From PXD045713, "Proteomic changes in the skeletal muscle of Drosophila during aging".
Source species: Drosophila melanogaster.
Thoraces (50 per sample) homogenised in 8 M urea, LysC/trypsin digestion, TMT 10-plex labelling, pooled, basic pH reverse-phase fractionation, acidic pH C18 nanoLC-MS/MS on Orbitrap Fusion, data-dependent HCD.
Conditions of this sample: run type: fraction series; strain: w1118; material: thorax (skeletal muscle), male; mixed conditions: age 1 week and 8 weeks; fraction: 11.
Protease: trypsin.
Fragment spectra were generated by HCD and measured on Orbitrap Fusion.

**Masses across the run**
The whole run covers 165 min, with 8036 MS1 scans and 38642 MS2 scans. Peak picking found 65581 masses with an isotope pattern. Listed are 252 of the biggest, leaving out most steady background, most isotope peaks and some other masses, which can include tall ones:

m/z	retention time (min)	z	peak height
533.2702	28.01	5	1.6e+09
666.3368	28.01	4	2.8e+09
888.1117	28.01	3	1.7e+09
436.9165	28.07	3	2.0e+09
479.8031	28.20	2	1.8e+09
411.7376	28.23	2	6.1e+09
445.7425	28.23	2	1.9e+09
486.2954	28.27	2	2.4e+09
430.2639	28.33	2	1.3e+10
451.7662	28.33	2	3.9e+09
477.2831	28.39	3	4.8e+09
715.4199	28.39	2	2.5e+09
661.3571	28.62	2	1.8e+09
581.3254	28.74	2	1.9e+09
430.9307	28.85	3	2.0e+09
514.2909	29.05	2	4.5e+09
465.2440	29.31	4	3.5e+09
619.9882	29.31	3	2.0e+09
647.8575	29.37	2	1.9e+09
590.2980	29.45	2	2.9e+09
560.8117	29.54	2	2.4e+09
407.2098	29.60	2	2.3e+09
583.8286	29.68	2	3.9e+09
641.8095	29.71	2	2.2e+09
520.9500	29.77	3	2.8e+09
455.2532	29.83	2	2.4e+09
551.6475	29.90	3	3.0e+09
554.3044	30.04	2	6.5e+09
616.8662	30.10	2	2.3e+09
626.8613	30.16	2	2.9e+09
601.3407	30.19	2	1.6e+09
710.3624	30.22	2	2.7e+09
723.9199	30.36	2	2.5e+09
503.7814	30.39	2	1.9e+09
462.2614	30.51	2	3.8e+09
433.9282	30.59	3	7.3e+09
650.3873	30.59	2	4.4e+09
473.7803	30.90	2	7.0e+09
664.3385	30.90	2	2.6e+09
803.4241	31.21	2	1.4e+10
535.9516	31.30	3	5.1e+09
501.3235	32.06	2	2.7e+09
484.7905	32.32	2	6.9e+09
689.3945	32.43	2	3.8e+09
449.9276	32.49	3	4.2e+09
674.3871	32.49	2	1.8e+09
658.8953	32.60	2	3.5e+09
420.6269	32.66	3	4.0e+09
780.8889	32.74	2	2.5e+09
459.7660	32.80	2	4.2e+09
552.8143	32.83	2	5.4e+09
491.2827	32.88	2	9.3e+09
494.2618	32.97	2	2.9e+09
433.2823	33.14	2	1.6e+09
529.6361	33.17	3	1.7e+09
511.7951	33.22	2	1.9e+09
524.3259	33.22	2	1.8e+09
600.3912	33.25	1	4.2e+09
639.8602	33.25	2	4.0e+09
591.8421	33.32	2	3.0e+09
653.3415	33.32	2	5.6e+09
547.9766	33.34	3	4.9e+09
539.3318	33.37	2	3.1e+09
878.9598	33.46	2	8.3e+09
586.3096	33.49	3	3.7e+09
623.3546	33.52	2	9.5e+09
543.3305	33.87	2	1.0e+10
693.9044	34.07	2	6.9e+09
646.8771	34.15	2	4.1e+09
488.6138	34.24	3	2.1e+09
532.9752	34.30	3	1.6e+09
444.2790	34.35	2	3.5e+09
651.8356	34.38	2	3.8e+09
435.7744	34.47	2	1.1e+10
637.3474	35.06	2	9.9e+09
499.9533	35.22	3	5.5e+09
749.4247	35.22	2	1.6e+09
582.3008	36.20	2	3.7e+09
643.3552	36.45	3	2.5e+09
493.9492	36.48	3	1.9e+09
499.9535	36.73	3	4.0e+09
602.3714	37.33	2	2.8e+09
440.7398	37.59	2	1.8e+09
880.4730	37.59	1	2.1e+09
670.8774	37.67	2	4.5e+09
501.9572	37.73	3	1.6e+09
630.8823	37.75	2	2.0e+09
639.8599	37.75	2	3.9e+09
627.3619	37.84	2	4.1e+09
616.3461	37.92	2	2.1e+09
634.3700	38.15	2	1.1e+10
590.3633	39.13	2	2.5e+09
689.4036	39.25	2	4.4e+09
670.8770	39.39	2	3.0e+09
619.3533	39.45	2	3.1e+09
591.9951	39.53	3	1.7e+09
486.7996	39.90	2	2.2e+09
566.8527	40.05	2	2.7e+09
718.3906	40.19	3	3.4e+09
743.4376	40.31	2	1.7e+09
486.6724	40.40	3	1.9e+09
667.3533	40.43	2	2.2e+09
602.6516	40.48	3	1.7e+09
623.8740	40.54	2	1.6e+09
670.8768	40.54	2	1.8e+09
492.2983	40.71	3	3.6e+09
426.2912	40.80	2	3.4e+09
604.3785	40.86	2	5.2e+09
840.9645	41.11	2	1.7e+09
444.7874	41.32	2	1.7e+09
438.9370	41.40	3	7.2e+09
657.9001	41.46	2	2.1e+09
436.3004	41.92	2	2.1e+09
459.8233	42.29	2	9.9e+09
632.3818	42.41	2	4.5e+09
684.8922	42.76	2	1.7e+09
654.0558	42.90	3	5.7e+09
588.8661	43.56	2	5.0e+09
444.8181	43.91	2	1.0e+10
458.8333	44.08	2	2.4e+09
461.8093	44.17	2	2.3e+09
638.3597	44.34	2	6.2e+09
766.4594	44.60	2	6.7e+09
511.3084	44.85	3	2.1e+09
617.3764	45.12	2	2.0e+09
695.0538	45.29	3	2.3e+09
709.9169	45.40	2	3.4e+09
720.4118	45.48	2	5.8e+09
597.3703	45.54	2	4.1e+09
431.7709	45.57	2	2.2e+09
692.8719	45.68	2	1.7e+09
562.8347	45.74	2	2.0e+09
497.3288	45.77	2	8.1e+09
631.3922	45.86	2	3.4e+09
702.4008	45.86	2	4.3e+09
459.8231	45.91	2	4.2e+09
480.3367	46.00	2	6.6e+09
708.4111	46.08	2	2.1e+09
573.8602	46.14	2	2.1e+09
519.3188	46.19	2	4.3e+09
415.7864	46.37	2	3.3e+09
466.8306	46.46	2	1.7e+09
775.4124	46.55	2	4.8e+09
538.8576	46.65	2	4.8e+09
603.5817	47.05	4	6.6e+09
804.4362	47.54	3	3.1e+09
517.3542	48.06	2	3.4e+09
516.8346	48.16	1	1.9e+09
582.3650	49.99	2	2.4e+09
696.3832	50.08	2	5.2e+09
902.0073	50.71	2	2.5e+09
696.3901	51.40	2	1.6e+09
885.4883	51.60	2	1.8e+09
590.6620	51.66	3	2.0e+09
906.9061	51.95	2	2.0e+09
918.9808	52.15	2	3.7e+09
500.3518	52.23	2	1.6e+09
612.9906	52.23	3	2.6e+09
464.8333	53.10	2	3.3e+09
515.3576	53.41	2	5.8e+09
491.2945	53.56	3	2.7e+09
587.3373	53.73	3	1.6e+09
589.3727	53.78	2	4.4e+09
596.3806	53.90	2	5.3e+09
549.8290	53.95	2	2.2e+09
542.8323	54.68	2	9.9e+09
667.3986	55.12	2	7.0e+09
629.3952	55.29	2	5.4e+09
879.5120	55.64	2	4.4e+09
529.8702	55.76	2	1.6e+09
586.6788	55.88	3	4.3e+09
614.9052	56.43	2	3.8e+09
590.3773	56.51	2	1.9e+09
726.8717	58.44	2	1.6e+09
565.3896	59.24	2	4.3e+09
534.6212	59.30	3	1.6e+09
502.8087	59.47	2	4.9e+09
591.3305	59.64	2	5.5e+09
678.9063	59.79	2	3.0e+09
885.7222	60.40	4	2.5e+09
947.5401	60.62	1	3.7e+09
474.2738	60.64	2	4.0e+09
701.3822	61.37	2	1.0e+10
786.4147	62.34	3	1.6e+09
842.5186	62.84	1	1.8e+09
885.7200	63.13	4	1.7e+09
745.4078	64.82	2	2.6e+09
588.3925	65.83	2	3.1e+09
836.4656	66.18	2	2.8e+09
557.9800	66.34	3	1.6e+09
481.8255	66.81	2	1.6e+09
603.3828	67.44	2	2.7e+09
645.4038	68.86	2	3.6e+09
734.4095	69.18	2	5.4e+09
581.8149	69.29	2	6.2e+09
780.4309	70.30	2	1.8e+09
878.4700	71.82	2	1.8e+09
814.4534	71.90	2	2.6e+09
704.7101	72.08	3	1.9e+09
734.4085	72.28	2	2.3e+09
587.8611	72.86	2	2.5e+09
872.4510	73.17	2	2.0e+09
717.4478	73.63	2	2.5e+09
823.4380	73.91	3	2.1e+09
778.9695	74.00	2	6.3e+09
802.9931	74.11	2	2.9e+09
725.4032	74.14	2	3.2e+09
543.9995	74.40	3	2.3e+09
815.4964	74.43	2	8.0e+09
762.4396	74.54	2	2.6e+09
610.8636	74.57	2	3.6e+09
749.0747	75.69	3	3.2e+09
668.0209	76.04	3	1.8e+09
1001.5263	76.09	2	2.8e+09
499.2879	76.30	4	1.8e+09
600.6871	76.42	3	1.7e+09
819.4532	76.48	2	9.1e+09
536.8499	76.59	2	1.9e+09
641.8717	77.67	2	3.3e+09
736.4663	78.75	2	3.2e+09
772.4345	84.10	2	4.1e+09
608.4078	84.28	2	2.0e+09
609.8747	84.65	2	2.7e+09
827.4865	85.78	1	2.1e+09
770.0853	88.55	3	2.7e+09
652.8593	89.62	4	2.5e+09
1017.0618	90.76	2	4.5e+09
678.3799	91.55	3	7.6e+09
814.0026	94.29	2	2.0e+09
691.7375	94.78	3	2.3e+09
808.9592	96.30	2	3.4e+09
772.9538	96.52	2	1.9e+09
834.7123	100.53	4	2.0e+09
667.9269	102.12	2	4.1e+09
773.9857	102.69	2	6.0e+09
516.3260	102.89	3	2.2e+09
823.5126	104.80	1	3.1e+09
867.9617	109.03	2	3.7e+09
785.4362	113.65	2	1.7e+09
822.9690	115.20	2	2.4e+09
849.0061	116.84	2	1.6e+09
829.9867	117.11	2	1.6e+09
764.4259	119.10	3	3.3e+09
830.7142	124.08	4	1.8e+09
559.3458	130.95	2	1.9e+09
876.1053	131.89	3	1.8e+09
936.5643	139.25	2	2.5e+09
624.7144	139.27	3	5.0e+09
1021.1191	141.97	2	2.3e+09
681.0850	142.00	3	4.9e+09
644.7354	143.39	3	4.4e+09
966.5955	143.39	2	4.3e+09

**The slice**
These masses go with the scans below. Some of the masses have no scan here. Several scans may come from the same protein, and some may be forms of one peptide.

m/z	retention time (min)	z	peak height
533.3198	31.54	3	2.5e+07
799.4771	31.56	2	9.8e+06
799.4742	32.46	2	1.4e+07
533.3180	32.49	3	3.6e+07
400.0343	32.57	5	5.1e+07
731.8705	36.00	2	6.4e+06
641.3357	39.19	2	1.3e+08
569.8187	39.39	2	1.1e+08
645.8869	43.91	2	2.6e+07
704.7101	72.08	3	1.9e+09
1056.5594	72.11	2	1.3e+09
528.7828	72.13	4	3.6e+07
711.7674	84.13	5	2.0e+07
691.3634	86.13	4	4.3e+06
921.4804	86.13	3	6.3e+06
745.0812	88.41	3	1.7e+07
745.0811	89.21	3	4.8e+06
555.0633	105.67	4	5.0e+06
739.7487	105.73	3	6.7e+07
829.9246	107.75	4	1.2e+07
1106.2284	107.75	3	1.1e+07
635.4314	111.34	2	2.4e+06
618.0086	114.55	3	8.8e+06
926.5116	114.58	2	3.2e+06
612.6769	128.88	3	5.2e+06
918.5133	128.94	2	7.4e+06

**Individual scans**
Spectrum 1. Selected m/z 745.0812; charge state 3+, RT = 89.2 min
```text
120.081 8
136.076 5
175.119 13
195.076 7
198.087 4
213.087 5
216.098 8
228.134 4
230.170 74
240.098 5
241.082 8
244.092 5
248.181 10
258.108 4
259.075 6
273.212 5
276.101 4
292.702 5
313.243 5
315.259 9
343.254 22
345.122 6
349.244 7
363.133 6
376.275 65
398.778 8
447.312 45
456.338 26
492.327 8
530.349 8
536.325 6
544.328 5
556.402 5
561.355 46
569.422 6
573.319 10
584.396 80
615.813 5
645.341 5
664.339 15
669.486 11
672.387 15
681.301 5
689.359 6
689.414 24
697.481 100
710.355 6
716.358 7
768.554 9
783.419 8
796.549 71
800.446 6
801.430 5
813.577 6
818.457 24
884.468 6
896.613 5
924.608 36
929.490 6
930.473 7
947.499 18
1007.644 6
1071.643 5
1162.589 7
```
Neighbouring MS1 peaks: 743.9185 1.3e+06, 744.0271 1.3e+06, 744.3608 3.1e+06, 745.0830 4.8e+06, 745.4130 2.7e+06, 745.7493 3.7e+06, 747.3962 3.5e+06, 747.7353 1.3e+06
What each peak is:
  376.28 y1 +K[TMT6plex]
  447.31 y2 +A
  561.36 y3 +N
  689.41 y4 +Q
  818.46 y5 +E
  947.50 y6 +E
  1162.59 y8 +SQ
  343.25 b1 +[TMT6plex]-L
  456.34 b2 +L
  584.40 b3 +Q
  697.48 b4 +L
  796.55 b5 +V
  924.61 b6 +Q
  1071.64 b7 +M[Oxidation]
  544.33 y3-NH3
  672.39 y4-NH3
  800.45 y5-H2O
  801.43 y5-NH3
  929.49 y6-H2O
  930.47 y6-NH3
  1007.64 b7-CH4SO
  315.26 a1
  556.40 a3
  669.49 a4
  768.55 a5
  896.61 a6
  198.09 int(SQ-H2O)
  216.10 int(SQ)
  228.13 int(VQ)
  240.10 int(QE-H2O)
  258.11 int(QE)
  276.10 int(QM[Oxidation])
  345.12 int(QM[Oxidation]S-H2O)
  363.13 int(QM[Oxidation]S)
  230.17 tag ion
Proposed peptide: [TMT6plex]-LLQLVQM[Oxidation]SQEEQNAK[TMT6plex], 99%

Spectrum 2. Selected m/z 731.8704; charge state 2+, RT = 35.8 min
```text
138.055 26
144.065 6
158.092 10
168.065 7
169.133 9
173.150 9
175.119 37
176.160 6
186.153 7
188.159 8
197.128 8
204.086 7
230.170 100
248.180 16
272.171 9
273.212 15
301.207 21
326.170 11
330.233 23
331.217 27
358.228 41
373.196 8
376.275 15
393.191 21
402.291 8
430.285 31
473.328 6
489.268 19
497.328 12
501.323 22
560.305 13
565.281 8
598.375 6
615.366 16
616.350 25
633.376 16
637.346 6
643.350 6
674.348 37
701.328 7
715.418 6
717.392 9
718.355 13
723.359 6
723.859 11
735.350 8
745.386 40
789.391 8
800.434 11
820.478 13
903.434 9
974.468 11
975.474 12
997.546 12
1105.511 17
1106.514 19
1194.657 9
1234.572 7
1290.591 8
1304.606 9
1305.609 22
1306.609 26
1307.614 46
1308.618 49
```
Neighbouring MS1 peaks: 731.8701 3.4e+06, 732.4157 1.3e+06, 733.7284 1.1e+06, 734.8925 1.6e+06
What each peak is:
  175.12 y1 +R
  393.19 y3 +SM
  718.36 y6 +PVE
  789.39 y7 +A
  903.43 y8 +N
  974.47 y9 +A
  1105.51 y10 +M
  358.23 b1 +[TMT6plex]-Q
  489.27 b2 +M
  560.31 b3 +A
  674.35 b4 +N
  745.39 b5 +A
  158.09 y1-NH3
  701.33 y6-NH3
  330.23 a1
  717.39 a5
  723.36 p-NH3++
  326.17 int(PVE)
  230.17 tag ion
  723.86 p-NH3++ M+1
  975.47 y9 M+1
  1106.51 y10 M+1
Proposed peptide: [TMT6plex]-QMANAPVESMR, 99%

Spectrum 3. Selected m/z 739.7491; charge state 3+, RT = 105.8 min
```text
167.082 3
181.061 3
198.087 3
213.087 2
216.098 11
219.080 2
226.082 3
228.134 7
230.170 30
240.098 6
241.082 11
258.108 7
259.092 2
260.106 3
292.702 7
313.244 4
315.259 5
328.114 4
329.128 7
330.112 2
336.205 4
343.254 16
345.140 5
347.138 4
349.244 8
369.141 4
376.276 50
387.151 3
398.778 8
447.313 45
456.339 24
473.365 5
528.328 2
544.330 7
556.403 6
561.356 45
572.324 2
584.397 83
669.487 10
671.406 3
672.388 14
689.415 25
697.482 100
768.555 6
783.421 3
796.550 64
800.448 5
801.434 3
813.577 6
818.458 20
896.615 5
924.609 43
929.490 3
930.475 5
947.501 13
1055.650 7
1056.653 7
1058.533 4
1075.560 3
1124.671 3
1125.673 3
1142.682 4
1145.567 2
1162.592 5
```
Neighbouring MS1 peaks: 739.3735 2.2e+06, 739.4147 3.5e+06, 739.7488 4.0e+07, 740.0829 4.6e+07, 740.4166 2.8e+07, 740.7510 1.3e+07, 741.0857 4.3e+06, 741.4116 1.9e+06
Compared with scan 1, this peptide measures about 16.00 Da lighter. Recurring here: scan 1's b6, y1, y2, y3, y4, y5, y6 and y8. Shifted by that mass: that scan's b7 to 1055.65.
What each peak is:
  376.28 y1 +K[TMT6plex]
  447.31 y2 +A
  561.36 y3 +N
  689.42 y4 +Q
  818.46 y5 +E
  947.50 y6 +E
  1075.56 y7 +Q
  1162.59 y8 +S
  343.25 b1 +[TMT6plex]-L
  456.34 b2 +L
  584.40 b3 +Q
  697.48 b4 +L
  796.55 b5 +V
  924.61 b6 +Q
  1055.65 b7 +M
  1142.68 b8 +S
  544.33 y3-NH3
  671.41 y4-H2O
  672.39 y4-NH3
  800.45 y5-H2O
  801.43 y5-NH3
  929.49 y6-H2O
  930.48 y6-NH3
  1058.53 y7-NH3
  1145.57 y8-NH3
  1124.67 b8-H2O
  315.26 a1
  556.40 a3
  669.49 a4
  768.56 a5
  896.62 a6
  198.09 int(SQ-H2O)
  216.10 int(SQ)
  219.08 int(MS)
  228.13 int(VQ)
  240.10 int(QE-H2O)
  241.08 int(EE-H2O)
  258.11 int(QE)
  259.09 int(EE)
  260.11 int(QM)
  329.13 int(QMS-H2O)
  345.14 int(SQE)
  347.14 int(QMS)
  369.14 int(QEE-H2O)
  387.15 int(QEE)
  230.17 tag ion
  1056.65 b7 M+1
  1125.67 b8-H2O M+1
Proposed peptide: [TMT6plex]-LLQLVQMSQEEQNAK[TMT6plex], 99%

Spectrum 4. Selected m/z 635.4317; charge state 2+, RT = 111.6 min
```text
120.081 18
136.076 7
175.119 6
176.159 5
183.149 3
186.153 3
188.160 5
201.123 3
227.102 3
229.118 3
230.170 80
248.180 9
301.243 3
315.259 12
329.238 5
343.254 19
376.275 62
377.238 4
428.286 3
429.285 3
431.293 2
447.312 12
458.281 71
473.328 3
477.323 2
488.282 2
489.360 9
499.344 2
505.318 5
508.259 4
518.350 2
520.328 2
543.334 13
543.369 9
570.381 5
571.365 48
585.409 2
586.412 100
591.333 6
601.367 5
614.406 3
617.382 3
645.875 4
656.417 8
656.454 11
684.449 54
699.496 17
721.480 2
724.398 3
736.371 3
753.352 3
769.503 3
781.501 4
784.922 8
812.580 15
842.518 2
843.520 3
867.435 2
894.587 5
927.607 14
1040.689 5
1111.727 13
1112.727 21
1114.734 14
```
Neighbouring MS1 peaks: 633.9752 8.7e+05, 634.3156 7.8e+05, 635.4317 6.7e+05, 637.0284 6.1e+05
What each peak is:
  376.28 y1 +K[TMT6plex]
  489.36 y2 +I
  586.41 y3 +P
  699.50 y4 +L
  812.58 y5 +L
  927.61 y6 +D
  343.25 b1 +[TMT6plex]-L
  458.28 b2 +D
  571.37 b3 +L
  684.45 b4 +L
  781.50 b5 +P
  894.59 b6 +I
  315.26 a1
  543.37 a3
  656.45 a4
  201.12 int(DL-CO)
  229.12 int(DL)
  230.17 tag ion
Proposed peptide: [TMT6plex]-LDLLPIK[TMT6plex], 99%

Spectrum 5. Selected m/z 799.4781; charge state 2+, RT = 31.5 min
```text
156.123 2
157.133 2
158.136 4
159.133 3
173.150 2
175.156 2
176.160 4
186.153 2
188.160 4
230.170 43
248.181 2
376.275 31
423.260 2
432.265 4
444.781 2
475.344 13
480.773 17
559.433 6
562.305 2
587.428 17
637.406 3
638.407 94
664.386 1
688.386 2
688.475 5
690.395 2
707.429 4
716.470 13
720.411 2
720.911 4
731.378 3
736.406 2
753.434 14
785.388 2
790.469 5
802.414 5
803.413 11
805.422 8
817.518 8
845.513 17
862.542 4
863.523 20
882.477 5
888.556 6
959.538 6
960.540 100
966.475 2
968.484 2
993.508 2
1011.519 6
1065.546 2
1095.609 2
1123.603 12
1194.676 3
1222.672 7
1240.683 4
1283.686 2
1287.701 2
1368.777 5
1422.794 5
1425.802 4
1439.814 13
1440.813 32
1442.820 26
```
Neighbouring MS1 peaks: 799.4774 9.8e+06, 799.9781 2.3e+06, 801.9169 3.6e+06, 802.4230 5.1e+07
What each peak is:
  376.28 y1 +K[TMT6plex]
  475.34 y2 +V
  638.41 y3 +Y
  753.43 y4 +D
  882.48 y5 +E
  1011.52 y6 +E
  587.43 b1 +[TMT6plex]-K[TMT6plex]
  716.47 b2 +E
  845.51 b3 +E
  960.54 b4 +D
  480.77 b4++
  1123.60 b5 +Y
  562.31 b5++
  1222.67 b6 +V
  736.41 y4-NH3
  993.51 y6-H2O
  559.43 a1
  688.48 a2
  817.52 a3
  1095.61 a5
  1194.68 a6
  790.47 p-H2O++
  230.17 tag ion
Proposed peptide: [TMT6plex]-K[TMT6plex]EEDYVK[TMT6plex], 90%

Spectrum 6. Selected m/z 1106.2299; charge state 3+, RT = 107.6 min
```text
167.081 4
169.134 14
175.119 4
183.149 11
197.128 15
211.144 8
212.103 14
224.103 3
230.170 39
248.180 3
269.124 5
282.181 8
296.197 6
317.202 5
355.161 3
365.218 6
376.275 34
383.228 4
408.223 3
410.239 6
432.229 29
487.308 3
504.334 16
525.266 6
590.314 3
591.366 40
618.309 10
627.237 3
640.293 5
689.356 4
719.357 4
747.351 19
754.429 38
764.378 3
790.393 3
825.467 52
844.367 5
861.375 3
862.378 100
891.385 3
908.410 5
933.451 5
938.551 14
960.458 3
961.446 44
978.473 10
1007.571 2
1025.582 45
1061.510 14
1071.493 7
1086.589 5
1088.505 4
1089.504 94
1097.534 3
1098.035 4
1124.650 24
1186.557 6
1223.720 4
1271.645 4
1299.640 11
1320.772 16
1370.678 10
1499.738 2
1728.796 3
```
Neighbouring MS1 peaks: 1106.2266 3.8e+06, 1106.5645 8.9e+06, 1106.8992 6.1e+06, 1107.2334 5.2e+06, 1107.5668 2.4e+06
What each peak is:
  376.28 y1 +K[TMT6plex]
  504.33 y2 +Q
  591.37 y3 +S
  754.43 y4 +Y
  825.47 y5 +A
  938.55 y6 +I
  1025.58 y7 +S
  1124.65 y8 +V
  1223.72 y9 +V
  1320.77 y10 +P
  317.20 b1 +[TMT6plex]-S
  432.23 b2 +D
  618.31 b3 +W
  747.35 b4 +E
  862.38 b5 +D
  961.45 b6 +V
  1089.50 b7 +Q
  1186.56 b8 +P
  1299.64 b9 +L
  1370.68 b10 +A
  1728.80 b13 +QDD
  487.31 y2-NH3
  1007.57 y7-H2O
  844.37 b5-H2O
  1071.49 b7-H2O
  590.31 a3
  719.36 a4
  933.45 a6
  1061.51 a7
  1271.65 a9
  169.13 int(PV-CO)
  183.15 int(PL-CO)
  197.13 int(PV)
  211.14 int(PL)
  212.10 int(PN)
  269.12 int(GPN)
  282.18 int(PLA)
  296.20 int(PVV)
  383.23 int(PVVS)
  408.22 int(PNPV)
  410.24 int(QPLA)
  525.27 int(PLAQD)
  640.29 int(PLAQDD)
  230.17 tag ion
Proposed peptide: [TMT6plex]-SDWEDVQPLAQDDGPNPVVSIAYSQK[TMT6plex], 99%

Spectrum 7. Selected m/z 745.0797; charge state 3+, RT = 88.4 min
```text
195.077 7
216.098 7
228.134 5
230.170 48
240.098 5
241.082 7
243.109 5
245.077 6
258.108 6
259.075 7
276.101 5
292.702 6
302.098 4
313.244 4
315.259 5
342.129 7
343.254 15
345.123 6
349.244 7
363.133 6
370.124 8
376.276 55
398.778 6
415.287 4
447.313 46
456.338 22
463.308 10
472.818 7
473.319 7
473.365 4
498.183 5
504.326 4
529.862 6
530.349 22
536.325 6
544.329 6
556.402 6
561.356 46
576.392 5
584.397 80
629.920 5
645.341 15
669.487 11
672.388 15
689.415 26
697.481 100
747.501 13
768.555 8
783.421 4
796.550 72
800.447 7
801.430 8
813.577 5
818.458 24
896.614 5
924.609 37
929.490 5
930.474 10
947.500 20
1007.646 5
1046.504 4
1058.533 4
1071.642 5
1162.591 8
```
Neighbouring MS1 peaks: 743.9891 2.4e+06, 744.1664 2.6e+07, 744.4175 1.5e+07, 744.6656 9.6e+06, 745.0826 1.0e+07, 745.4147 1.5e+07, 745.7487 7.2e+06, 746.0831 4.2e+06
The same precursor as scan 1. Shared peaks include scan 1's b7, y1, y2, y3, y4, y5, y6 and y8.
What each peak is:
  376.28 y1 +K[TMT6plex]
  447.31 y2 +A
  561.36 y3 +N
  689.42 y4 +Q
  818.46 y5 +E
  947.50 y6 +E
  1162.59 y8 +SQ
  343.25 b1 +[TMT6plex]-L
  456.34 b2 +L
  584.40 b3 +Q
  697.48 b4 +L
  796.55 b5 +V
  924.61 b6 +Q
  1071.64 b7 +M[Oxidation]
  544.33 y3-NH3
  672.39 y4-NH3
  800.45 y5-H2O
  801.43 y5-NH3
  929.49 y6-H2O
  930.47 y6-NH3
  1058.53 y7-NH3
  1007.65 b7-CH4SO
  315.26 a1
  556.40 a3
  669.49 a4
  768.56 a5
  896.61 a6
  216.10 int(SQ)
  228.13 int(VQ)
  240.10 int(QE-H2O)
  243.11 int(QN)
  258.11 int(QE)
  276.10 int(QM[Oxidation])
  345.12 int(QM[Oxidation]S-H2O)
  363.13 int(QM[Oxidation]S)
  230.17 tag ion
Proposed peptide: [TMT6plex]-LLQLVQM[Oxidation]SQEEQNAK[TMT6plex], 99%

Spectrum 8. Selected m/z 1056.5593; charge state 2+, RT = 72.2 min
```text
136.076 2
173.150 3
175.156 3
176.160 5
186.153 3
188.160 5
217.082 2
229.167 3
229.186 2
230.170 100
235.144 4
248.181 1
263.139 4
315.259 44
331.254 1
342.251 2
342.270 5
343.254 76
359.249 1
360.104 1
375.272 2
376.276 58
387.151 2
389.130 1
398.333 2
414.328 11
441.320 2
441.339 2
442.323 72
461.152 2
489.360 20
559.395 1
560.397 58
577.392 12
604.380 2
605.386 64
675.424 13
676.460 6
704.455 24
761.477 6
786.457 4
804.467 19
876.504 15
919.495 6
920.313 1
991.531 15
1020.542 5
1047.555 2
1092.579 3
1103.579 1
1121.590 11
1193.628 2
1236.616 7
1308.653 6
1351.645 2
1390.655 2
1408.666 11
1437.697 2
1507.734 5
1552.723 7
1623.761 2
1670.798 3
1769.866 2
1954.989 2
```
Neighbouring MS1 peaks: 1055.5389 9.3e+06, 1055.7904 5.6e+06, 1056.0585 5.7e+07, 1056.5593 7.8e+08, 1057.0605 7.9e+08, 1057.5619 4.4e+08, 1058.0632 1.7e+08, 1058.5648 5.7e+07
What each peak is:
  376.28 y1 +K[TMT6plex]
  489.36 y2 +I
  560.40 y3 +A
  675.42 y4 +D
  804.47 y5 +E
  919.50 y6 +D
  1020.54 y7 +T
  1121.59 y8 +T
  1236.62 y9 +D
  1351.65 y10 +D
  1408.67 y11 +G
  1507.73 y12 +V
  1670.80 y13 +Y
  1769.87 y14 +V
  343.25 b1 +[TMT6plex]-I
  442.32 b2 +V
  605.39 b3 +Y
  704.46 b4 +V
  761.48 b5 +G
  876.50 b6 +D
  991.53 b7 +D
  1092.58 b8 +T
  1193.63 b9 +T
  1308.65 b10 +D
  1437.70 b11 +E
  1552.72 b12 +D
  1623.76 b13 +A
  359.25 y1-NH3
  786.46 y5-H2O
  1103.58 y8-H2O
  1390.66 y11-H2O
  315.26 a1
  414.33 a2
  577.39 a3
  676.46 a4
  1047.56 p-H2O++
  217.08 int(DT)
  235.14 int(VY-CO)
  263.14 int(VY)
  360.10 int(DED)
  387.15 int(VGDD)
  389.13 int(GDDT)
  461.15 int(TDED)
  136.08 imm Y
  230.17 tag ion
Proposed peptide: [TMT6plex]-IVYVGDDTTDEDAIK[TMT6plex], 99%

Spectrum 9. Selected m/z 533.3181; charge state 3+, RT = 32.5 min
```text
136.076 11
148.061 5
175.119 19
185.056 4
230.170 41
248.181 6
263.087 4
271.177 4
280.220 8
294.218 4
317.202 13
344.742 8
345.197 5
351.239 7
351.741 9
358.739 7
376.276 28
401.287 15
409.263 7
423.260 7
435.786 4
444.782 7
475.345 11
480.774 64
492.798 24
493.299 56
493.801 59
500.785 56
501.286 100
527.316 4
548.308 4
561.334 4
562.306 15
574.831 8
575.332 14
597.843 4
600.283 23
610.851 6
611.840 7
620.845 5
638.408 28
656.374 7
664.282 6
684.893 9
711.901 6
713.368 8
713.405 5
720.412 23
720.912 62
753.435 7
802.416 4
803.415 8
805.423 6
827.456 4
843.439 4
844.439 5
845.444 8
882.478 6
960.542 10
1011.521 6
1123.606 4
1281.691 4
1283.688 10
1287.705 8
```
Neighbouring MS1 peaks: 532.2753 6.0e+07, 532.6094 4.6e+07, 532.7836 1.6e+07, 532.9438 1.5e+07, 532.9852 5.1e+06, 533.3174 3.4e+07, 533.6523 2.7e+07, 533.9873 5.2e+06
The same neutral mass as scan 5, at another charge. Recurring here: that scan's b5, b5++, y1, y2, y3, y4, y5 and y6.
What each peak is:
  376.28 y1 +K[TMT6plex]
  475.35 y2 +V
  638.41 y3 +Y
  753.44 y4 +D
  882.48 y5 +E
  1011.52 y6 +E
  294.22 b1++ +[TMT6plex]-K[TMT6plex]
  358.74 b2++ +E
  423.26 b3++ +E
  960.54 b4 +D
  480.77 b4++
  1123.61 b5 +Y
  562.31 b5++
  611.84 b6++ +V
  527.32 p-H2O+++
  136.08 imm Y
  230.17 tag ion
Proposed peptide: [TMT6plex]-K[TMT6plex]EEDYVK[TMT6plex], 99%

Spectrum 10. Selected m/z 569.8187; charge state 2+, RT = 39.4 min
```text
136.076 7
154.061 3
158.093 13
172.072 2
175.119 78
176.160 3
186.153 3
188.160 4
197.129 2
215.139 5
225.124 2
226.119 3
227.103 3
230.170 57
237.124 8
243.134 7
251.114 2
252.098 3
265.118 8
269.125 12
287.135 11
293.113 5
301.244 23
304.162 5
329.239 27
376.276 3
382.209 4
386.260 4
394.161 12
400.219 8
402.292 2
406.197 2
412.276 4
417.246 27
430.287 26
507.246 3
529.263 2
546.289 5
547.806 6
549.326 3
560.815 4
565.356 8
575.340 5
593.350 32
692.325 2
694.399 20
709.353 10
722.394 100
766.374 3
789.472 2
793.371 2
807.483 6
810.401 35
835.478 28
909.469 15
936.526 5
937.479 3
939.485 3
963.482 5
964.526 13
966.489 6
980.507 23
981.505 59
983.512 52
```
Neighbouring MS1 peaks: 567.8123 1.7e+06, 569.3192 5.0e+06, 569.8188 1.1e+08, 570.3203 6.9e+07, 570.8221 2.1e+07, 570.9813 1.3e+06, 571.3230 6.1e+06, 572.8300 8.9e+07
What each peak is:
  175.12 y1 +R
  304.16 y2 +E
  417.25 y3 +L
  546.29 y4 +E
  709.35 y5 +Y
  810.40 y6 +T
  329.24 b1 +[TMT6plex]-V
  430.29 b2 +T
  593.35 b3 +Y
  722.39 b4 +E
  835.48 b5 +L
  964.53 b6 +E
  158.09 y1-NH3
  287.14 y2-NH3
  400.22 y3-NH3
  529.26 y4-NH3
  692.33 y5-NH3
  793.37 y6-NH3
  412.28 b2-H2O
  575.34 b3-H2O
  301.24 a1
  402.29 a2
  565.36 a3
  694.40 a4
  807.48 a5
  936.53 a6
  560.82 p-H2O++
  215.14 int(EL-CO)
  225.12 int(EL-H2O)
  237.12 int(TY-CO)
  243.13 int(EL)
  265.12 int(TY)
  293.11 int(YE)
  394.16 int(TYE)
  406.20 int(YEL)
  507.25 int(TYEL)
  136.08 imm Y
  230.17 tag ion
Proposed peptide: [TMT6plex]-VTYELER, 99%

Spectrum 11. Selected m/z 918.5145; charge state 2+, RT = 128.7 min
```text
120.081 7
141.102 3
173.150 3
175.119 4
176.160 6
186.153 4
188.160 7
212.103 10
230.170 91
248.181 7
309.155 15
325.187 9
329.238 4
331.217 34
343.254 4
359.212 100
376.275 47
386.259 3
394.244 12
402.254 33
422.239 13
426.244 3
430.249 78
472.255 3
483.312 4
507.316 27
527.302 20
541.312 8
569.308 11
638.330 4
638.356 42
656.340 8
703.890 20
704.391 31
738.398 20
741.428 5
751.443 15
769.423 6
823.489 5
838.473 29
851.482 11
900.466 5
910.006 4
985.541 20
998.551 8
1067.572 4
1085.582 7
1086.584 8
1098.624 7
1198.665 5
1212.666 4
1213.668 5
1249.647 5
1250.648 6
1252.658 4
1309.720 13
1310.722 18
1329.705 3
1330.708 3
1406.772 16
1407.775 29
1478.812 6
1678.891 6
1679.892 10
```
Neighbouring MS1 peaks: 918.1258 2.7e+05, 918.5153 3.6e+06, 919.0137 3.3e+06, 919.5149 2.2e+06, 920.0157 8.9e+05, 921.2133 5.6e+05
What each peak is:
  376.28 y1 +K[TMT6plex]
  507.32 y2 +M
  638.36 y3 +M
  751.44 y4 +I
  838.47 y5 +S
  985.54 y6 +F
  1098.62 y7 +L
  1212.67 y8 +N
  1309.72 y9 +P
  1406.77 y10 +P
  703.89 y10++
  359.21 b1 +[TMT6plex]-E
  430.25 b2 +A
  527.30 b3 +P
  738.40 b5 +PN
  851.48 b6 +L
  998.55 b7 +F
  1085.58 b8 +S
  1198.67 b9 +I
  1329.71 b10 +M
  1067.57 b8-H2O
  331.22 a1
  402.25 a2
  823.49 a6
  910.01 p-NH3++
  212.10 int(PN)
  309.16 int(PPN)
  325.19 int(PNL)
  422.24 int(PPNL)
  472.26 int(PNLF)
  569.31 int(PPNLF)
  656.34 int(PPNLFS)
  120.08 imm F
  230.17 tag ion
  704.39 y10++ M+1
  1086.58 b8 M+1
  1213.67 y8 M+1
  1310.72 y9 M+1
  1330.71 b10 M+1
Proposed peptide: [TMT6plex]-EAPPNLFSIMMK[TMT6plex], 99%

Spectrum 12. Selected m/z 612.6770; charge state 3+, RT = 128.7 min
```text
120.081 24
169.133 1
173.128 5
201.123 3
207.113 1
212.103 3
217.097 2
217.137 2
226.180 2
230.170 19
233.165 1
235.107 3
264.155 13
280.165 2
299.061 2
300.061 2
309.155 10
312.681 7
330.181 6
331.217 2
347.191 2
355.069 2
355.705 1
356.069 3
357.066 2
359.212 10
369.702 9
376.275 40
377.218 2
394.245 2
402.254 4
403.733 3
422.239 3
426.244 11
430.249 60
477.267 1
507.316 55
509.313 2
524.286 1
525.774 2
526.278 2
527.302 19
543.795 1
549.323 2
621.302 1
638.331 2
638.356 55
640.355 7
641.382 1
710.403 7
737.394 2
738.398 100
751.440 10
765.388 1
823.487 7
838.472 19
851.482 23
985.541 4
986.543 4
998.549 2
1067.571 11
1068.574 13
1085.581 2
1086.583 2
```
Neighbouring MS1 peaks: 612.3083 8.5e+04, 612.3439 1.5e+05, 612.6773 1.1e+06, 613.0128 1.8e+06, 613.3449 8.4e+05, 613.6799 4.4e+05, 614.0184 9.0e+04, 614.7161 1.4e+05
Same neutral mass as scan 11, in a different charge state and at about the same time. Shared peaks include that scan's b7, b8, y1, y2, y3, y4, y5 and y6.
What each peak is:
  376.28 y1 +K[TMT6plex]
  507.32 y2 +M
  638.36 y3 +M
  751.44 y4 +I
  838.47 y5 +S
  985.54 y6 +F
  359.21 b1 +[TMT6plex]-E
  430.25 b2 +A
  527.30 b3 +P
  738.40 b5 +PN
  851.48 b6 +L
  998.55 b7 +F
  1085.58 b8 +S
  1067.57 b8-H2O
  331.22 a1
  402.25 a2
  710.40 a5
  823.49 a6
  173.13 int(SI-CO)
  201.12 int(SI)
  207.11 int(FS-CO)
  212.10 int(PN)
  217.10 int(FS-H2O)
  235.11 int(FS)
  309.16 int(PPN)
  422.24 int(PPNL)
  120.08 imm F
  230.17 tag ion
  986.54 y6 M+1
  1068.57 b8-H2O M+1
  1086.58 b8 M+1
Proposed peptide: [TMT6plex]-EAPPNLFSIMMK[TMT6plex], 99%

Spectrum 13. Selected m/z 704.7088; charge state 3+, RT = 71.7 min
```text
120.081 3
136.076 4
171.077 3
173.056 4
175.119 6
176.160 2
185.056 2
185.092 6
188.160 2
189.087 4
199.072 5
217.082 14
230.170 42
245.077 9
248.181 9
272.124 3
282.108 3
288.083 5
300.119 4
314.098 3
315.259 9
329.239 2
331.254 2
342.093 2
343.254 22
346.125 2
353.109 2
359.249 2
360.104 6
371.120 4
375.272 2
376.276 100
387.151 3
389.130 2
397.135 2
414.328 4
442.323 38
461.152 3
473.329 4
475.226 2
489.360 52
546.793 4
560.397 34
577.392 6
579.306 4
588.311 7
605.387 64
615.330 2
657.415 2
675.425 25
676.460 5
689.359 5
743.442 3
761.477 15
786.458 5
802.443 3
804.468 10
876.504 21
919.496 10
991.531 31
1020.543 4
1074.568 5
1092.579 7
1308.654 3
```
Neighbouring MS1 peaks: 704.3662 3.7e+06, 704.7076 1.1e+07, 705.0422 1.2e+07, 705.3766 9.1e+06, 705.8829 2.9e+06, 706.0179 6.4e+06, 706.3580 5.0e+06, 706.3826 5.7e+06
The same neutral mass as scan 8, in a different charge state. Recurring here: that scan's b10, y1, y2, y3, y4, y5, y6 and y7.
What each peak is:
  376.28 y1 +K[TMT6plex]
  489.36 y2 +I
  560.40 y3 +A
  675.43 y4 +D
  804.47 y5 +E
  919.50 y6 +D
  1020.54 y7 +T
  343.25 b1 +[TMT6plex]-I
  442.32 b2 +V
  605.39 b3 +Y
  761.48 b5 +VG
  876.50 b6 +D
  991.53 b7 +D
  1092.58 b8 +T
  1308.65 b10 +TD
  359.25 y1-NH3
  657.42 y4-H2O
  786.46 y5-H2O
  1074.57 b8-H2O
  315.26 a1
  414.33 a2
  577.39 a3
  173.06 int(GD)
  189.09 int(DT-CO)
  199.07 int(DT-H2O)
  217.08 int(DT)
  245.08 int(DE)
  272.12 int(VGD)
  288.08 int(GDD)
  342.09 int(DED-H2O)
  346.13 int(TDE)
  360.10 int(DED)
  387.15 int(VGDD)
  389.13 int(GDDT)
  461.15 int(TDED)
  136.08 imm Y
  230.17 tag ion
Proposed peptide: [TMT6plex]-IVYVGDDTTDEDAIK[TMT6plex], 99%

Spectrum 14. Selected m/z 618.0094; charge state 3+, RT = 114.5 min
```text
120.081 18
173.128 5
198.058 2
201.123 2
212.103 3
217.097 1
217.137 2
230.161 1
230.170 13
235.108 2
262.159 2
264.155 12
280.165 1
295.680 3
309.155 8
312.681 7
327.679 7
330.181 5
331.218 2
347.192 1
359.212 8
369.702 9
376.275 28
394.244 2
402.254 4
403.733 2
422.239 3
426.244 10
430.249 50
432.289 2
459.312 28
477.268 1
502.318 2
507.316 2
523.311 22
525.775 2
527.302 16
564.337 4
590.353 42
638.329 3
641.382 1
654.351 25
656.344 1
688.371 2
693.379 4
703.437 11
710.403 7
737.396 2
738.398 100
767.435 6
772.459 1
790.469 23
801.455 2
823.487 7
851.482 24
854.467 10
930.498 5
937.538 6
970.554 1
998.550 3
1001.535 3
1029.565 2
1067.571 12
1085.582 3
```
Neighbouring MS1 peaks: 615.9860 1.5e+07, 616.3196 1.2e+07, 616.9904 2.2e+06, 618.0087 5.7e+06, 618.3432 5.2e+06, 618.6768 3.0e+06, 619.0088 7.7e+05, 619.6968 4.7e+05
Against scan 11, this peptide measures about 15.99 Da heavier. The peaks in common include scan 11's b1, b2, b3, b5, b6, b7, b8 and y1. Moved by the same mass: that scan's y2 to 523.31, y3 to 654.35, y4 to 767.44, y5 to 854.47, y6 to 1001.54.
What each peak is:
  376.28 y1 +K[TMT6plex]
  523.31 y2 +M[Oxidation]
  262.16 y2++
  654.35 y3 +M
  327.68 y3++
  767.44 y4 +I
  854.47 y5 +S
  1001.54 y6 +F
  359.21 b1 +[TMT6plex]-E
  430.25 b2 +A
  527.30 b3 +P
  738.40 b5 +PN
  851.48 b6 +L
  998.55 b7 +F
  1085.58 b8 +S
  459.31 y2-CH4SO
  230.16 y2-CH4SO++
  590.35 y3-CH4SO
  295.68 y3-CH4SO++
  703.44 y4-CH4SO
  790.47 y5-CH4SO
  937.54 y6-CH4SO
  1067.57 b8-H2O
  331.22 a1
  402.25 a2
  710.40 a5
  823.49 a6
  970.55 a7
  173.13 int(SI-CO)
  201.12 int(SI)
  212.10 int(PN)
  217.10 int(FS-H2O)
  235.11 int(FS)
  309.16 int(PPN)
  422.24 int(PPNL)
  656.34 int(PPNLFS)
  120.08 imm F
  230.17 tag ion
Proposed peptide: [TMT6plex]-EAPPNLFSIMM[Oxidation]K[TMT6plex], 95%

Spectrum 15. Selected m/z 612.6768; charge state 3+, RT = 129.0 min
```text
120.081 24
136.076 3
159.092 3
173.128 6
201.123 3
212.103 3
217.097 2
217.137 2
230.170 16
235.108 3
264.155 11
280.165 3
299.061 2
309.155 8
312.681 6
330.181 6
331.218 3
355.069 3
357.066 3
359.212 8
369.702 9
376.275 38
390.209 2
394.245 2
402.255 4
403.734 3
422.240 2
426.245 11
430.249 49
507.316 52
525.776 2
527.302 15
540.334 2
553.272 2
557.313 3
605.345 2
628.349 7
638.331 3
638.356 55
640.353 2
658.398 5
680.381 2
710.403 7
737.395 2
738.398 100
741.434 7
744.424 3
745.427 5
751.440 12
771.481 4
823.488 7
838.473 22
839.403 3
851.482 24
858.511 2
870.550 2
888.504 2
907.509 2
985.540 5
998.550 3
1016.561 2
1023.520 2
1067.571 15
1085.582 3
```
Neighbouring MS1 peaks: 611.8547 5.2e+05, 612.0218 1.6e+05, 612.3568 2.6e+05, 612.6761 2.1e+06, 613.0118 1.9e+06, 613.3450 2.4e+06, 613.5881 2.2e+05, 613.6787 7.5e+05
Same precursor as scan 12 and at about the same time. Recurring here: scan 12's b7, b8, y1, y2, y3, y4, y5 and y6.
What each peak is:
  376.28 y1 +K[TMT6plex]
  507.32 y2 +M
  638.36 y3 +M
  751.44 y4 +I
  838.47 y5 +S
  985.54 y6 +F
  359.21 b1 +[TMT6plex]-E
  430.25 b2 +A
  527.30 b3 +P
  738.40 b5 +PN
  851.48 b6 +L
  998.55 b7 +F
  1085.58 b8 +S
  1067.57 b8-H2O
  331.22 a1
  402.26 a2
  710.40 a5
  823.49 a6
  173.13 int(SI-CO)
  201.12 int(SI)
  212.10 int(PN)
  217.10 int(FS-H2O)
  235.11 int(FS)
  309.16 int(PPN)
  422.24 int(PPNL)
  120.08 imm F
  230.17 tag ion
Proposed peptide: [TMT6plex]-EAPPNLFSIMMK[TMT6plex], 99%

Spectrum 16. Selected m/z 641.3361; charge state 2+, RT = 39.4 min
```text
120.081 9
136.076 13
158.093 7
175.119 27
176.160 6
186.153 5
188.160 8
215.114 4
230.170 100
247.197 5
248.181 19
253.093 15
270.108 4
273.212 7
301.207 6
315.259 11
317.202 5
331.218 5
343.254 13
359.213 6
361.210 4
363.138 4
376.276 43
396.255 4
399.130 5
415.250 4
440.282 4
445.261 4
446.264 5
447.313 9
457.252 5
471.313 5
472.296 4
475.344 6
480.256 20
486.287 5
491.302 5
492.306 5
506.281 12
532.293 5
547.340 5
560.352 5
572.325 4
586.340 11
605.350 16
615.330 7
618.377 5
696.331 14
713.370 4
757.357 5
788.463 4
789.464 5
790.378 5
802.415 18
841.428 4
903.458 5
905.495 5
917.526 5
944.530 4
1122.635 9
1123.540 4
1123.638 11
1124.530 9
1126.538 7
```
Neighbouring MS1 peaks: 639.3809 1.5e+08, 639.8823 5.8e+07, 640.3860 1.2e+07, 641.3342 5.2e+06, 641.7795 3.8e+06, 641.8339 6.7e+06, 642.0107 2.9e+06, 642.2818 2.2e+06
What each peak is:
  175.12 y1 +R
  480.26 y4 +TFG
  696.33 y6 +TD
  343.25 b1 +[TMT6plex]-L
  471.31 b2 +Q
  586.34 b3 +D
  802.42 b5 +TD
  903.46 b6 +T
  158.09 y1-NH3
  215.11 y2-NH3
  315.26 a1
  120.08 imm F
  230.17 tag ion
Proposed peptide: [TMT6plex]-LQDTDTFGR, 99%

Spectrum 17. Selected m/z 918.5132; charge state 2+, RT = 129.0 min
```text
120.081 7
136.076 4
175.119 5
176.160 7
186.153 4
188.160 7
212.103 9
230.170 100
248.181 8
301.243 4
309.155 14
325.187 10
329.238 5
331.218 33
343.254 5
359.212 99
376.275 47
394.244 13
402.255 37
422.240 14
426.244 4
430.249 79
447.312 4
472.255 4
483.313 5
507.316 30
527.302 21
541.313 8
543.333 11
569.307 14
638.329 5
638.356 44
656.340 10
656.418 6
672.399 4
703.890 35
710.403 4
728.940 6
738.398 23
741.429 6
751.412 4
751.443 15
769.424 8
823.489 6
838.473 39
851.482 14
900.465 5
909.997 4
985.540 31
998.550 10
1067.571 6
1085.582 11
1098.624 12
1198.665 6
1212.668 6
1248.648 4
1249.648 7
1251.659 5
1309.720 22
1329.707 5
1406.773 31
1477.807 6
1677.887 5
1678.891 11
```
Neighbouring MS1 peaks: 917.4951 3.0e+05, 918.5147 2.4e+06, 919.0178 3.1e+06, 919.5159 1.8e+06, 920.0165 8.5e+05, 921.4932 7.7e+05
Same precursor as scan 11 and at about the same time. The peaks in common include that scan's y4, y5, y6, y7, y8, y9, y10 and y10++.
What each peak is:
  376.28 y1 +K[TMT6plex]
  507.32 y2 +M
  638.36 y3 +M
  751.44 y4 +I
  838.47 y5 +S
  985.54 y6 +F
  1098.62 y7 +L
  1212.67 y8 +N
  1309.72 y9 +P
  1406.77 y10 +P
  703.89 y10++
  1477.81 y11 +A
  359.21 b1 +[TMT6plex]-E
  430.25 b2 +A
  527.30 b3 +P
  738.40 b5 +PN
  851.48 b6 +L
  998.55 b7 +F
  1085.58 b8 +S
  1198.67 b9 +I
  1329.71 b10 +M
  1067.57 b8-H2O
  331.22 a1
  402.26 a2
  710.40 a5
  823.49 a6
  910.00 p-NH3++
  212.10 int(PN)
  309.16 int(PPN)
  325.19 int(PNL)
  422.24 int(PPNL)
  472.26 int(PNLF)
  569.31 int(PPNLF)
  656.34 int(PPNLFS)
  120.08 imm F
  230.17 tag ion
Proposed peptide: [TMT6plex]-EAPPNLFSIMMK[TMT6plex], 99%

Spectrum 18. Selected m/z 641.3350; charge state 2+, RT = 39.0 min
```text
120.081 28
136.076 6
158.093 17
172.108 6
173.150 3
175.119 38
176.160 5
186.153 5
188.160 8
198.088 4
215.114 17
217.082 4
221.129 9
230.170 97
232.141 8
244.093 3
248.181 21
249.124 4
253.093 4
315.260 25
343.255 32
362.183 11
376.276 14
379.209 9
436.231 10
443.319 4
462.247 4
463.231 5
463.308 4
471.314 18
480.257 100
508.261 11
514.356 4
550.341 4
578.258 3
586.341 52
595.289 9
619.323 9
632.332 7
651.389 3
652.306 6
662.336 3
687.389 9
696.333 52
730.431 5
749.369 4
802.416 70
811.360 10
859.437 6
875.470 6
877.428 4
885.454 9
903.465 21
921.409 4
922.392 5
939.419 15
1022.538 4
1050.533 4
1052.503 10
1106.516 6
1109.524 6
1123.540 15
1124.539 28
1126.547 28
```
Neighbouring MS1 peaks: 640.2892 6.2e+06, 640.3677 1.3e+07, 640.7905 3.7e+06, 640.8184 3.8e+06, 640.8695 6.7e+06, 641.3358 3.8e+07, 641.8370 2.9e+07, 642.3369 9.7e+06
Same precursor as scan 16 and at about the same time. Shared peaks include that scan's b1, b2, b3, b5, b6, y1, y4 and y6.
What each peak is:
  175.12 y1 +R
  232.14 y2 +G
  379.21 y3 +F
  480.26 y4 +T
  595.29 y5 +D
  696.33 y6 +T
  811.36 y7 +D
  939.42 y8 +Q
  343.26 b1 +[TMT6plex]-L
  471.31 b2 +Q
  586.34 b3 +D
  687.39 b4 +T
  802.42 b5 +D
  903.47 b6 +T
  1050.53 b7 +F
  158.09 y1-NH3
  215.11 y2-NH3
  362.18 y3-NH3
  462.25 y4-H2O
  463.23 y4-NH3
  578.26 y5-NH3
  921.41 y8-H2O
  922.39 y8-NH3
  885.45 b6-H2O
  315.26 a1
  443.32 a2
  875.47 a6
  1022.54 a7
  632.33 p-H2O++
  217.08 int(DT)
  221.13 int(TF-CO)
  244.09 int(QD)
  249.12 int(TF)
  120.08 imm F
  230.17 tag ion
Proposed peptide: [TMT6plex]-LQDTDTFGR, 99%

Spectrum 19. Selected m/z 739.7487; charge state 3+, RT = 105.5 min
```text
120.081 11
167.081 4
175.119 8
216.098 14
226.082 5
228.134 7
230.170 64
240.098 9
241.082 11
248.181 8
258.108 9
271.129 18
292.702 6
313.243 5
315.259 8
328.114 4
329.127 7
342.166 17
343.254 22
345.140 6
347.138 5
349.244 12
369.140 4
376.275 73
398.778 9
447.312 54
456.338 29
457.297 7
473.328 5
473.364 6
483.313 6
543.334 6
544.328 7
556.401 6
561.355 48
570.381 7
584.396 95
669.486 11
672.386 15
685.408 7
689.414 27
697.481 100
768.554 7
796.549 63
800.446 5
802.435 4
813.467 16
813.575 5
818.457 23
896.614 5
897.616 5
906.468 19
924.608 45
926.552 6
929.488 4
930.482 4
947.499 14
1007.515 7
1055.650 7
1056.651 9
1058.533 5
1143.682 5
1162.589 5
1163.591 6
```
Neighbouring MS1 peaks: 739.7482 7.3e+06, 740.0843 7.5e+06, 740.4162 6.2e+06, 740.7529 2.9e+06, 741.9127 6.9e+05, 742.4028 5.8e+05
Same precursor as scan 3 and at about the same time. Shared peaks include scan 3's b7, y1, y2, y3, y4, y5, y6 and y8.
What each peak is:
  376.28 y1 +K[TMT6plex]
  447.31 y2 +A
  561.36 y3 +N
  689.41 y4 +Q
  818.46 y5 +E
  947.50 y6 +E
  1162.59 y8 +SQ
  343.25 b1 +[TMT6plex]-L
  456.34 b2 +L
  584.40 b3 +Q
  697.48 b4 +L
  796.55 b5 +V
  924.61 b6 +Q
  1055.65 b7 +M
  544.33 y3-NH3
  672.39 y4-NH3
  800.45 y5-H2O
  929.49 y6-H2O
  1058.53 y7-NH3
  315.26 a1
  556.40 a3
  669.49 a4
  768.55 a5
  896.61 a6
  216.10 int(SQ)
  228.13 int(VQ)
  240.10 int(QE-H2O)
  258.11 int(QE)
  329.13 int(QMS-H2O)
  345.14 int(SQE)
  347.14 int(QMS)
  230.17 tag ion
  897.62 a6 M+1
  1056.65 b7 M+1
  1163.59 y8 M+1
Proposed peptide: [TMT6plex]-LLQLVQMSQEEQNAK[TMT6plex], 99%

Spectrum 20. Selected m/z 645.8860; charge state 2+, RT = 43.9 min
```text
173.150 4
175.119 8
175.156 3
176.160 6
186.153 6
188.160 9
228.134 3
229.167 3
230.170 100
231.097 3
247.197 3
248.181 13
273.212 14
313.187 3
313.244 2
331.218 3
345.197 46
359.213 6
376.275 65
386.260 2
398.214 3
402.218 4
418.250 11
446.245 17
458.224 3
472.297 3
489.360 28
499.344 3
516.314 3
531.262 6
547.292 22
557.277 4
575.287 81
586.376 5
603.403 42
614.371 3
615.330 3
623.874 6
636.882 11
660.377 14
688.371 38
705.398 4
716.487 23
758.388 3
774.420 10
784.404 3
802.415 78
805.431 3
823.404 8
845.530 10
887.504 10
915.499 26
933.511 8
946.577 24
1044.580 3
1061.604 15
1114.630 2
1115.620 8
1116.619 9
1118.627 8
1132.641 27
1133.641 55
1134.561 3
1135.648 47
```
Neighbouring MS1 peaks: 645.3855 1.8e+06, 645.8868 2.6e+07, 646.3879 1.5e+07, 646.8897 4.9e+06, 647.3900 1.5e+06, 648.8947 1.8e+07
What each peak is:
  376.28 y1 +K[TMT6plex]
  489.36 y2 +I
  603.40 y3 +N
  716.49 y4 +I
  845.53 y5 +E
  946.58 y6 +T
  345.20 b1 +[TMT6plex]-D
  446.25 b2 +T
  575.29 b3 +E
  688.37 b4 +I
  802.42 b5 +N
  915.50 b6 +I
  586.38 y3-NH3
  557.28 b3-H2O
  784.40 b5-H2O
  418.25 a2
  547.29 a3
  660.38 a4
  774.42 a5
  887.50 a6
  636.88 p-H2O++
  228.13 int(IN)
  231.10 int(TE)
  458.22 int(TEIN)
  230.17 tag ion
Proposed peptide: [TMT6plex]-DTEINIK[TMT6plex], 99%

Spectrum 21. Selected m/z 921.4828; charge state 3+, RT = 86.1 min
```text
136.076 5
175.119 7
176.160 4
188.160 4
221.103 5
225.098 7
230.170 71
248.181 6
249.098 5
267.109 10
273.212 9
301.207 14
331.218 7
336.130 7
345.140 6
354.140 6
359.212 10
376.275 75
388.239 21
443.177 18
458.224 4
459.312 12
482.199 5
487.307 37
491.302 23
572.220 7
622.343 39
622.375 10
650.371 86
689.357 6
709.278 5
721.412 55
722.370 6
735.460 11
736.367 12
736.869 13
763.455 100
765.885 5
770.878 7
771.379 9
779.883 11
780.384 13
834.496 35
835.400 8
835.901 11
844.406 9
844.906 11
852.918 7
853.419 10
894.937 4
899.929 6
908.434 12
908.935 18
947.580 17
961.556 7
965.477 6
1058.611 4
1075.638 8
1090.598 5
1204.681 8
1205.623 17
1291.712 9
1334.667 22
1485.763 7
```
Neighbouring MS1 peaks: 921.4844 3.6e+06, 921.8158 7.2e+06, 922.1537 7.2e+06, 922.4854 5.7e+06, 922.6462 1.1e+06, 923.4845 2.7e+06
What each peak is:
  376.28 y1 +K[TMT6plex]
  491.30 y2 +D
  622.34 y3 +M
  721.41 y4 +V
  834.50 y5 +I
  947.58 y6 +L
  1075.64 y7 +Q
  1204.68 y8 +E
  1291.71 y9 +S
  301.21 b1 +[TMT6plex]-A
  388.24 b2 +S
  487.31 b3 +V
  650.37 b4 +Y
  763.46 b5 +L
  961.56 b7 +PT
  1090.60 b8 +E
  1205.62 b9 +D
  1334.67 b10 +E
  736.37 b11++ +H
  779.88 b12++ +S
  844.41 b13++ +E
  908.43 b14++ +Q
  1058.61 y7-NH3
  770.88 b12-H2O++
  835.40 b13-H2O++
  273.21 a1
  459.31 a3
  622.38 a4
  735.46 a5
  225.10 int(HS)
  249.10 int(EH-H2O)
  267.11 int(EH)
  336.13 int(EHS-H2O)
  345.14 int(SEQ)
  354.14 int(EHS)
  443.18 int(PTED)
  458.22 int(SEQL)
  482.20 int(HSEQ)
  572.22 int(PTEDE)
  709.28 int(PTEDEH)
  136.08 imm Y
  230.17 tag ion
  736.87 b11++ M+1
  771.38 b12-H2O++ M+1
  780.38 b12++ M+1
  835.90 b13-H2O++ M+1
  844.91 b13++ M+1
  908.94 b14++ M+1
Proposed peptide: [TMT6plex]-ASVYLPTEDEHSEQLIVMDK[TMT6plex], 99%

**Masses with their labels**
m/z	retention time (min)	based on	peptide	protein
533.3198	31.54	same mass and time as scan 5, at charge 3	[TMT6plex]-K[TMT6plex]EEDYVK[TMT6plex]	Tppl
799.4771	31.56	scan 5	[TMT6plex]-K[TMT6plex]EEDYVK[TMT6plex]	Tppl
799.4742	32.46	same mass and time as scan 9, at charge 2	[TMT6plex]-K[TMT6plex]EEDYVK[TMT6plex]	Tppl
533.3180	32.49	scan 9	[TMT6plex]-K[TMT6plex]EEDYVK[TMT6plex]	Tppl
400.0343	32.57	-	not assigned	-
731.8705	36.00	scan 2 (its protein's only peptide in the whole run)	[TMT6plex]-QMANAPVESMR	OXA1L (rests on one peptide)
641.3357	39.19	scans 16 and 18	[TMT6plex]-LQDTDTFGR	brp
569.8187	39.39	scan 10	[TMT6plex]-VTYELER	brp
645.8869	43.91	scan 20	[TMT6plex]-DTEINIK[TMT6plex]	Tppl
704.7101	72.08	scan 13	[TMT6plex]-IVYVGDDTTDEDAIK[TMT6plex]	Tppl
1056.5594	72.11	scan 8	[TMT6plex]-IVYVGDDTTDEDAIK[TMT6plex]	Tppl
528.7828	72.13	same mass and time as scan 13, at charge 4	[TMT6plex]-IVYVGDDTTDEDAIK[TMT6plex]	Tppl
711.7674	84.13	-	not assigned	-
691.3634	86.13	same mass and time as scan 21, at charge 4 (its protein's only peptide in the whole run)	[TMT6plex]-ASVYLPTEDEHSEQLIVMDK[TMT6plex]	DET1- and DDB1-associated protein 1 (Q8IP73) (rests on one peptide)
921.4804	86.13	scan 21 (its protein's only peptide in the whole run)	[TMT6plex]-ASVYLPTEDEHSEQLIVMDK[TMT6plex]	DET1- and DDB1-associated protein 1 (Q8IP73) (rests on one peptide)
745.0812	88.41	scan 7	[TMT6plex]-LLQLVQM[Oxidation]SQEEQNAK[TMT6plex]	brp
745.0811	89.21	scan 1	[TMT6plex]-LLQLVQM[Oxidation]SQEEQNAK[TMT6plex]	brp
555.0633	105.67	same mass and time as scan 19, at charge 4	[TMT6plex]-LLQLVQMSQEEQNAK[TMT6plex]	brp
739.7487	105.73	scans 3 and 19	[TMT6plex]-LLQLVQMSQEEQNAK[TMT6plex]	brp
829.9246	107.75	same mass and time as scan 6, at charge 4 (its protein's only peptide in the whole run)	[TMT6plex]-SDWEDVQPLAQDDGPNPVVSIAYSQK[TMT6plex]	Fnta (rests on one peptide)
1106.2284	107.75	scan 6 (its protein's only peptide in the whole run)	[TMT6plex]-SDWEDVQPLAQDDGPNPVVSIAYSQK[TMT6plex]	Fnta (rests on one peptide)
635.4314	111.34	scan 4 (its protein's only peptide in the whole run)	[TMT6plex]-LDLLPIK[TMT6plex]	Noc3 (rests on one peptide)
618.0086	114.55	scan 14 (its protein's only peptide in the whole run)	[TMT6plex]-EAPPNLFSIMM[Oxidation]K[TMT6plex]	CalpB (rests on one peptide)
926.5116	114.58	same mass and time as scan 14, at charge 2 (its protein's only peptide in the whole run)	[TMT6plex]-EAPPNLFSIMM[Oxidation]K[TMT6plex]	CalpB (rests on one peptide)
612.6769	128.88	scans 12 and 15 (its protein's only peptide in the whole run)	[TMT6plex]-EAPPNLFSIMMK[TMT6plex]	CalpB (rests on one peptide)
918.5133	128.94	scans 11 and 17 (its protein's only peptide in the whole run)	[TMT6plex]-EAPPNLFSIMMK[TMT6plex]	CalpB (rests on one peptide)

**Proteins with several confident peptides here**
- Scans 1, 3, 7, 10, 16, 18 and 19: 3 peptides of Bruchpilot, isoform N (brp, A0ACD4DAP6). These scans cover residues 1498-1504, 1547-1555 and 2188-2202 of its 2243 residues.
- Scans 5, 8, 9, 13 and 20: 3 peptides of Trehalose 6-phosphate phosphatase (Tppl, Q9VM18). These scans cover residues 12-18, 54-60 and 214-228 of its 276 residues.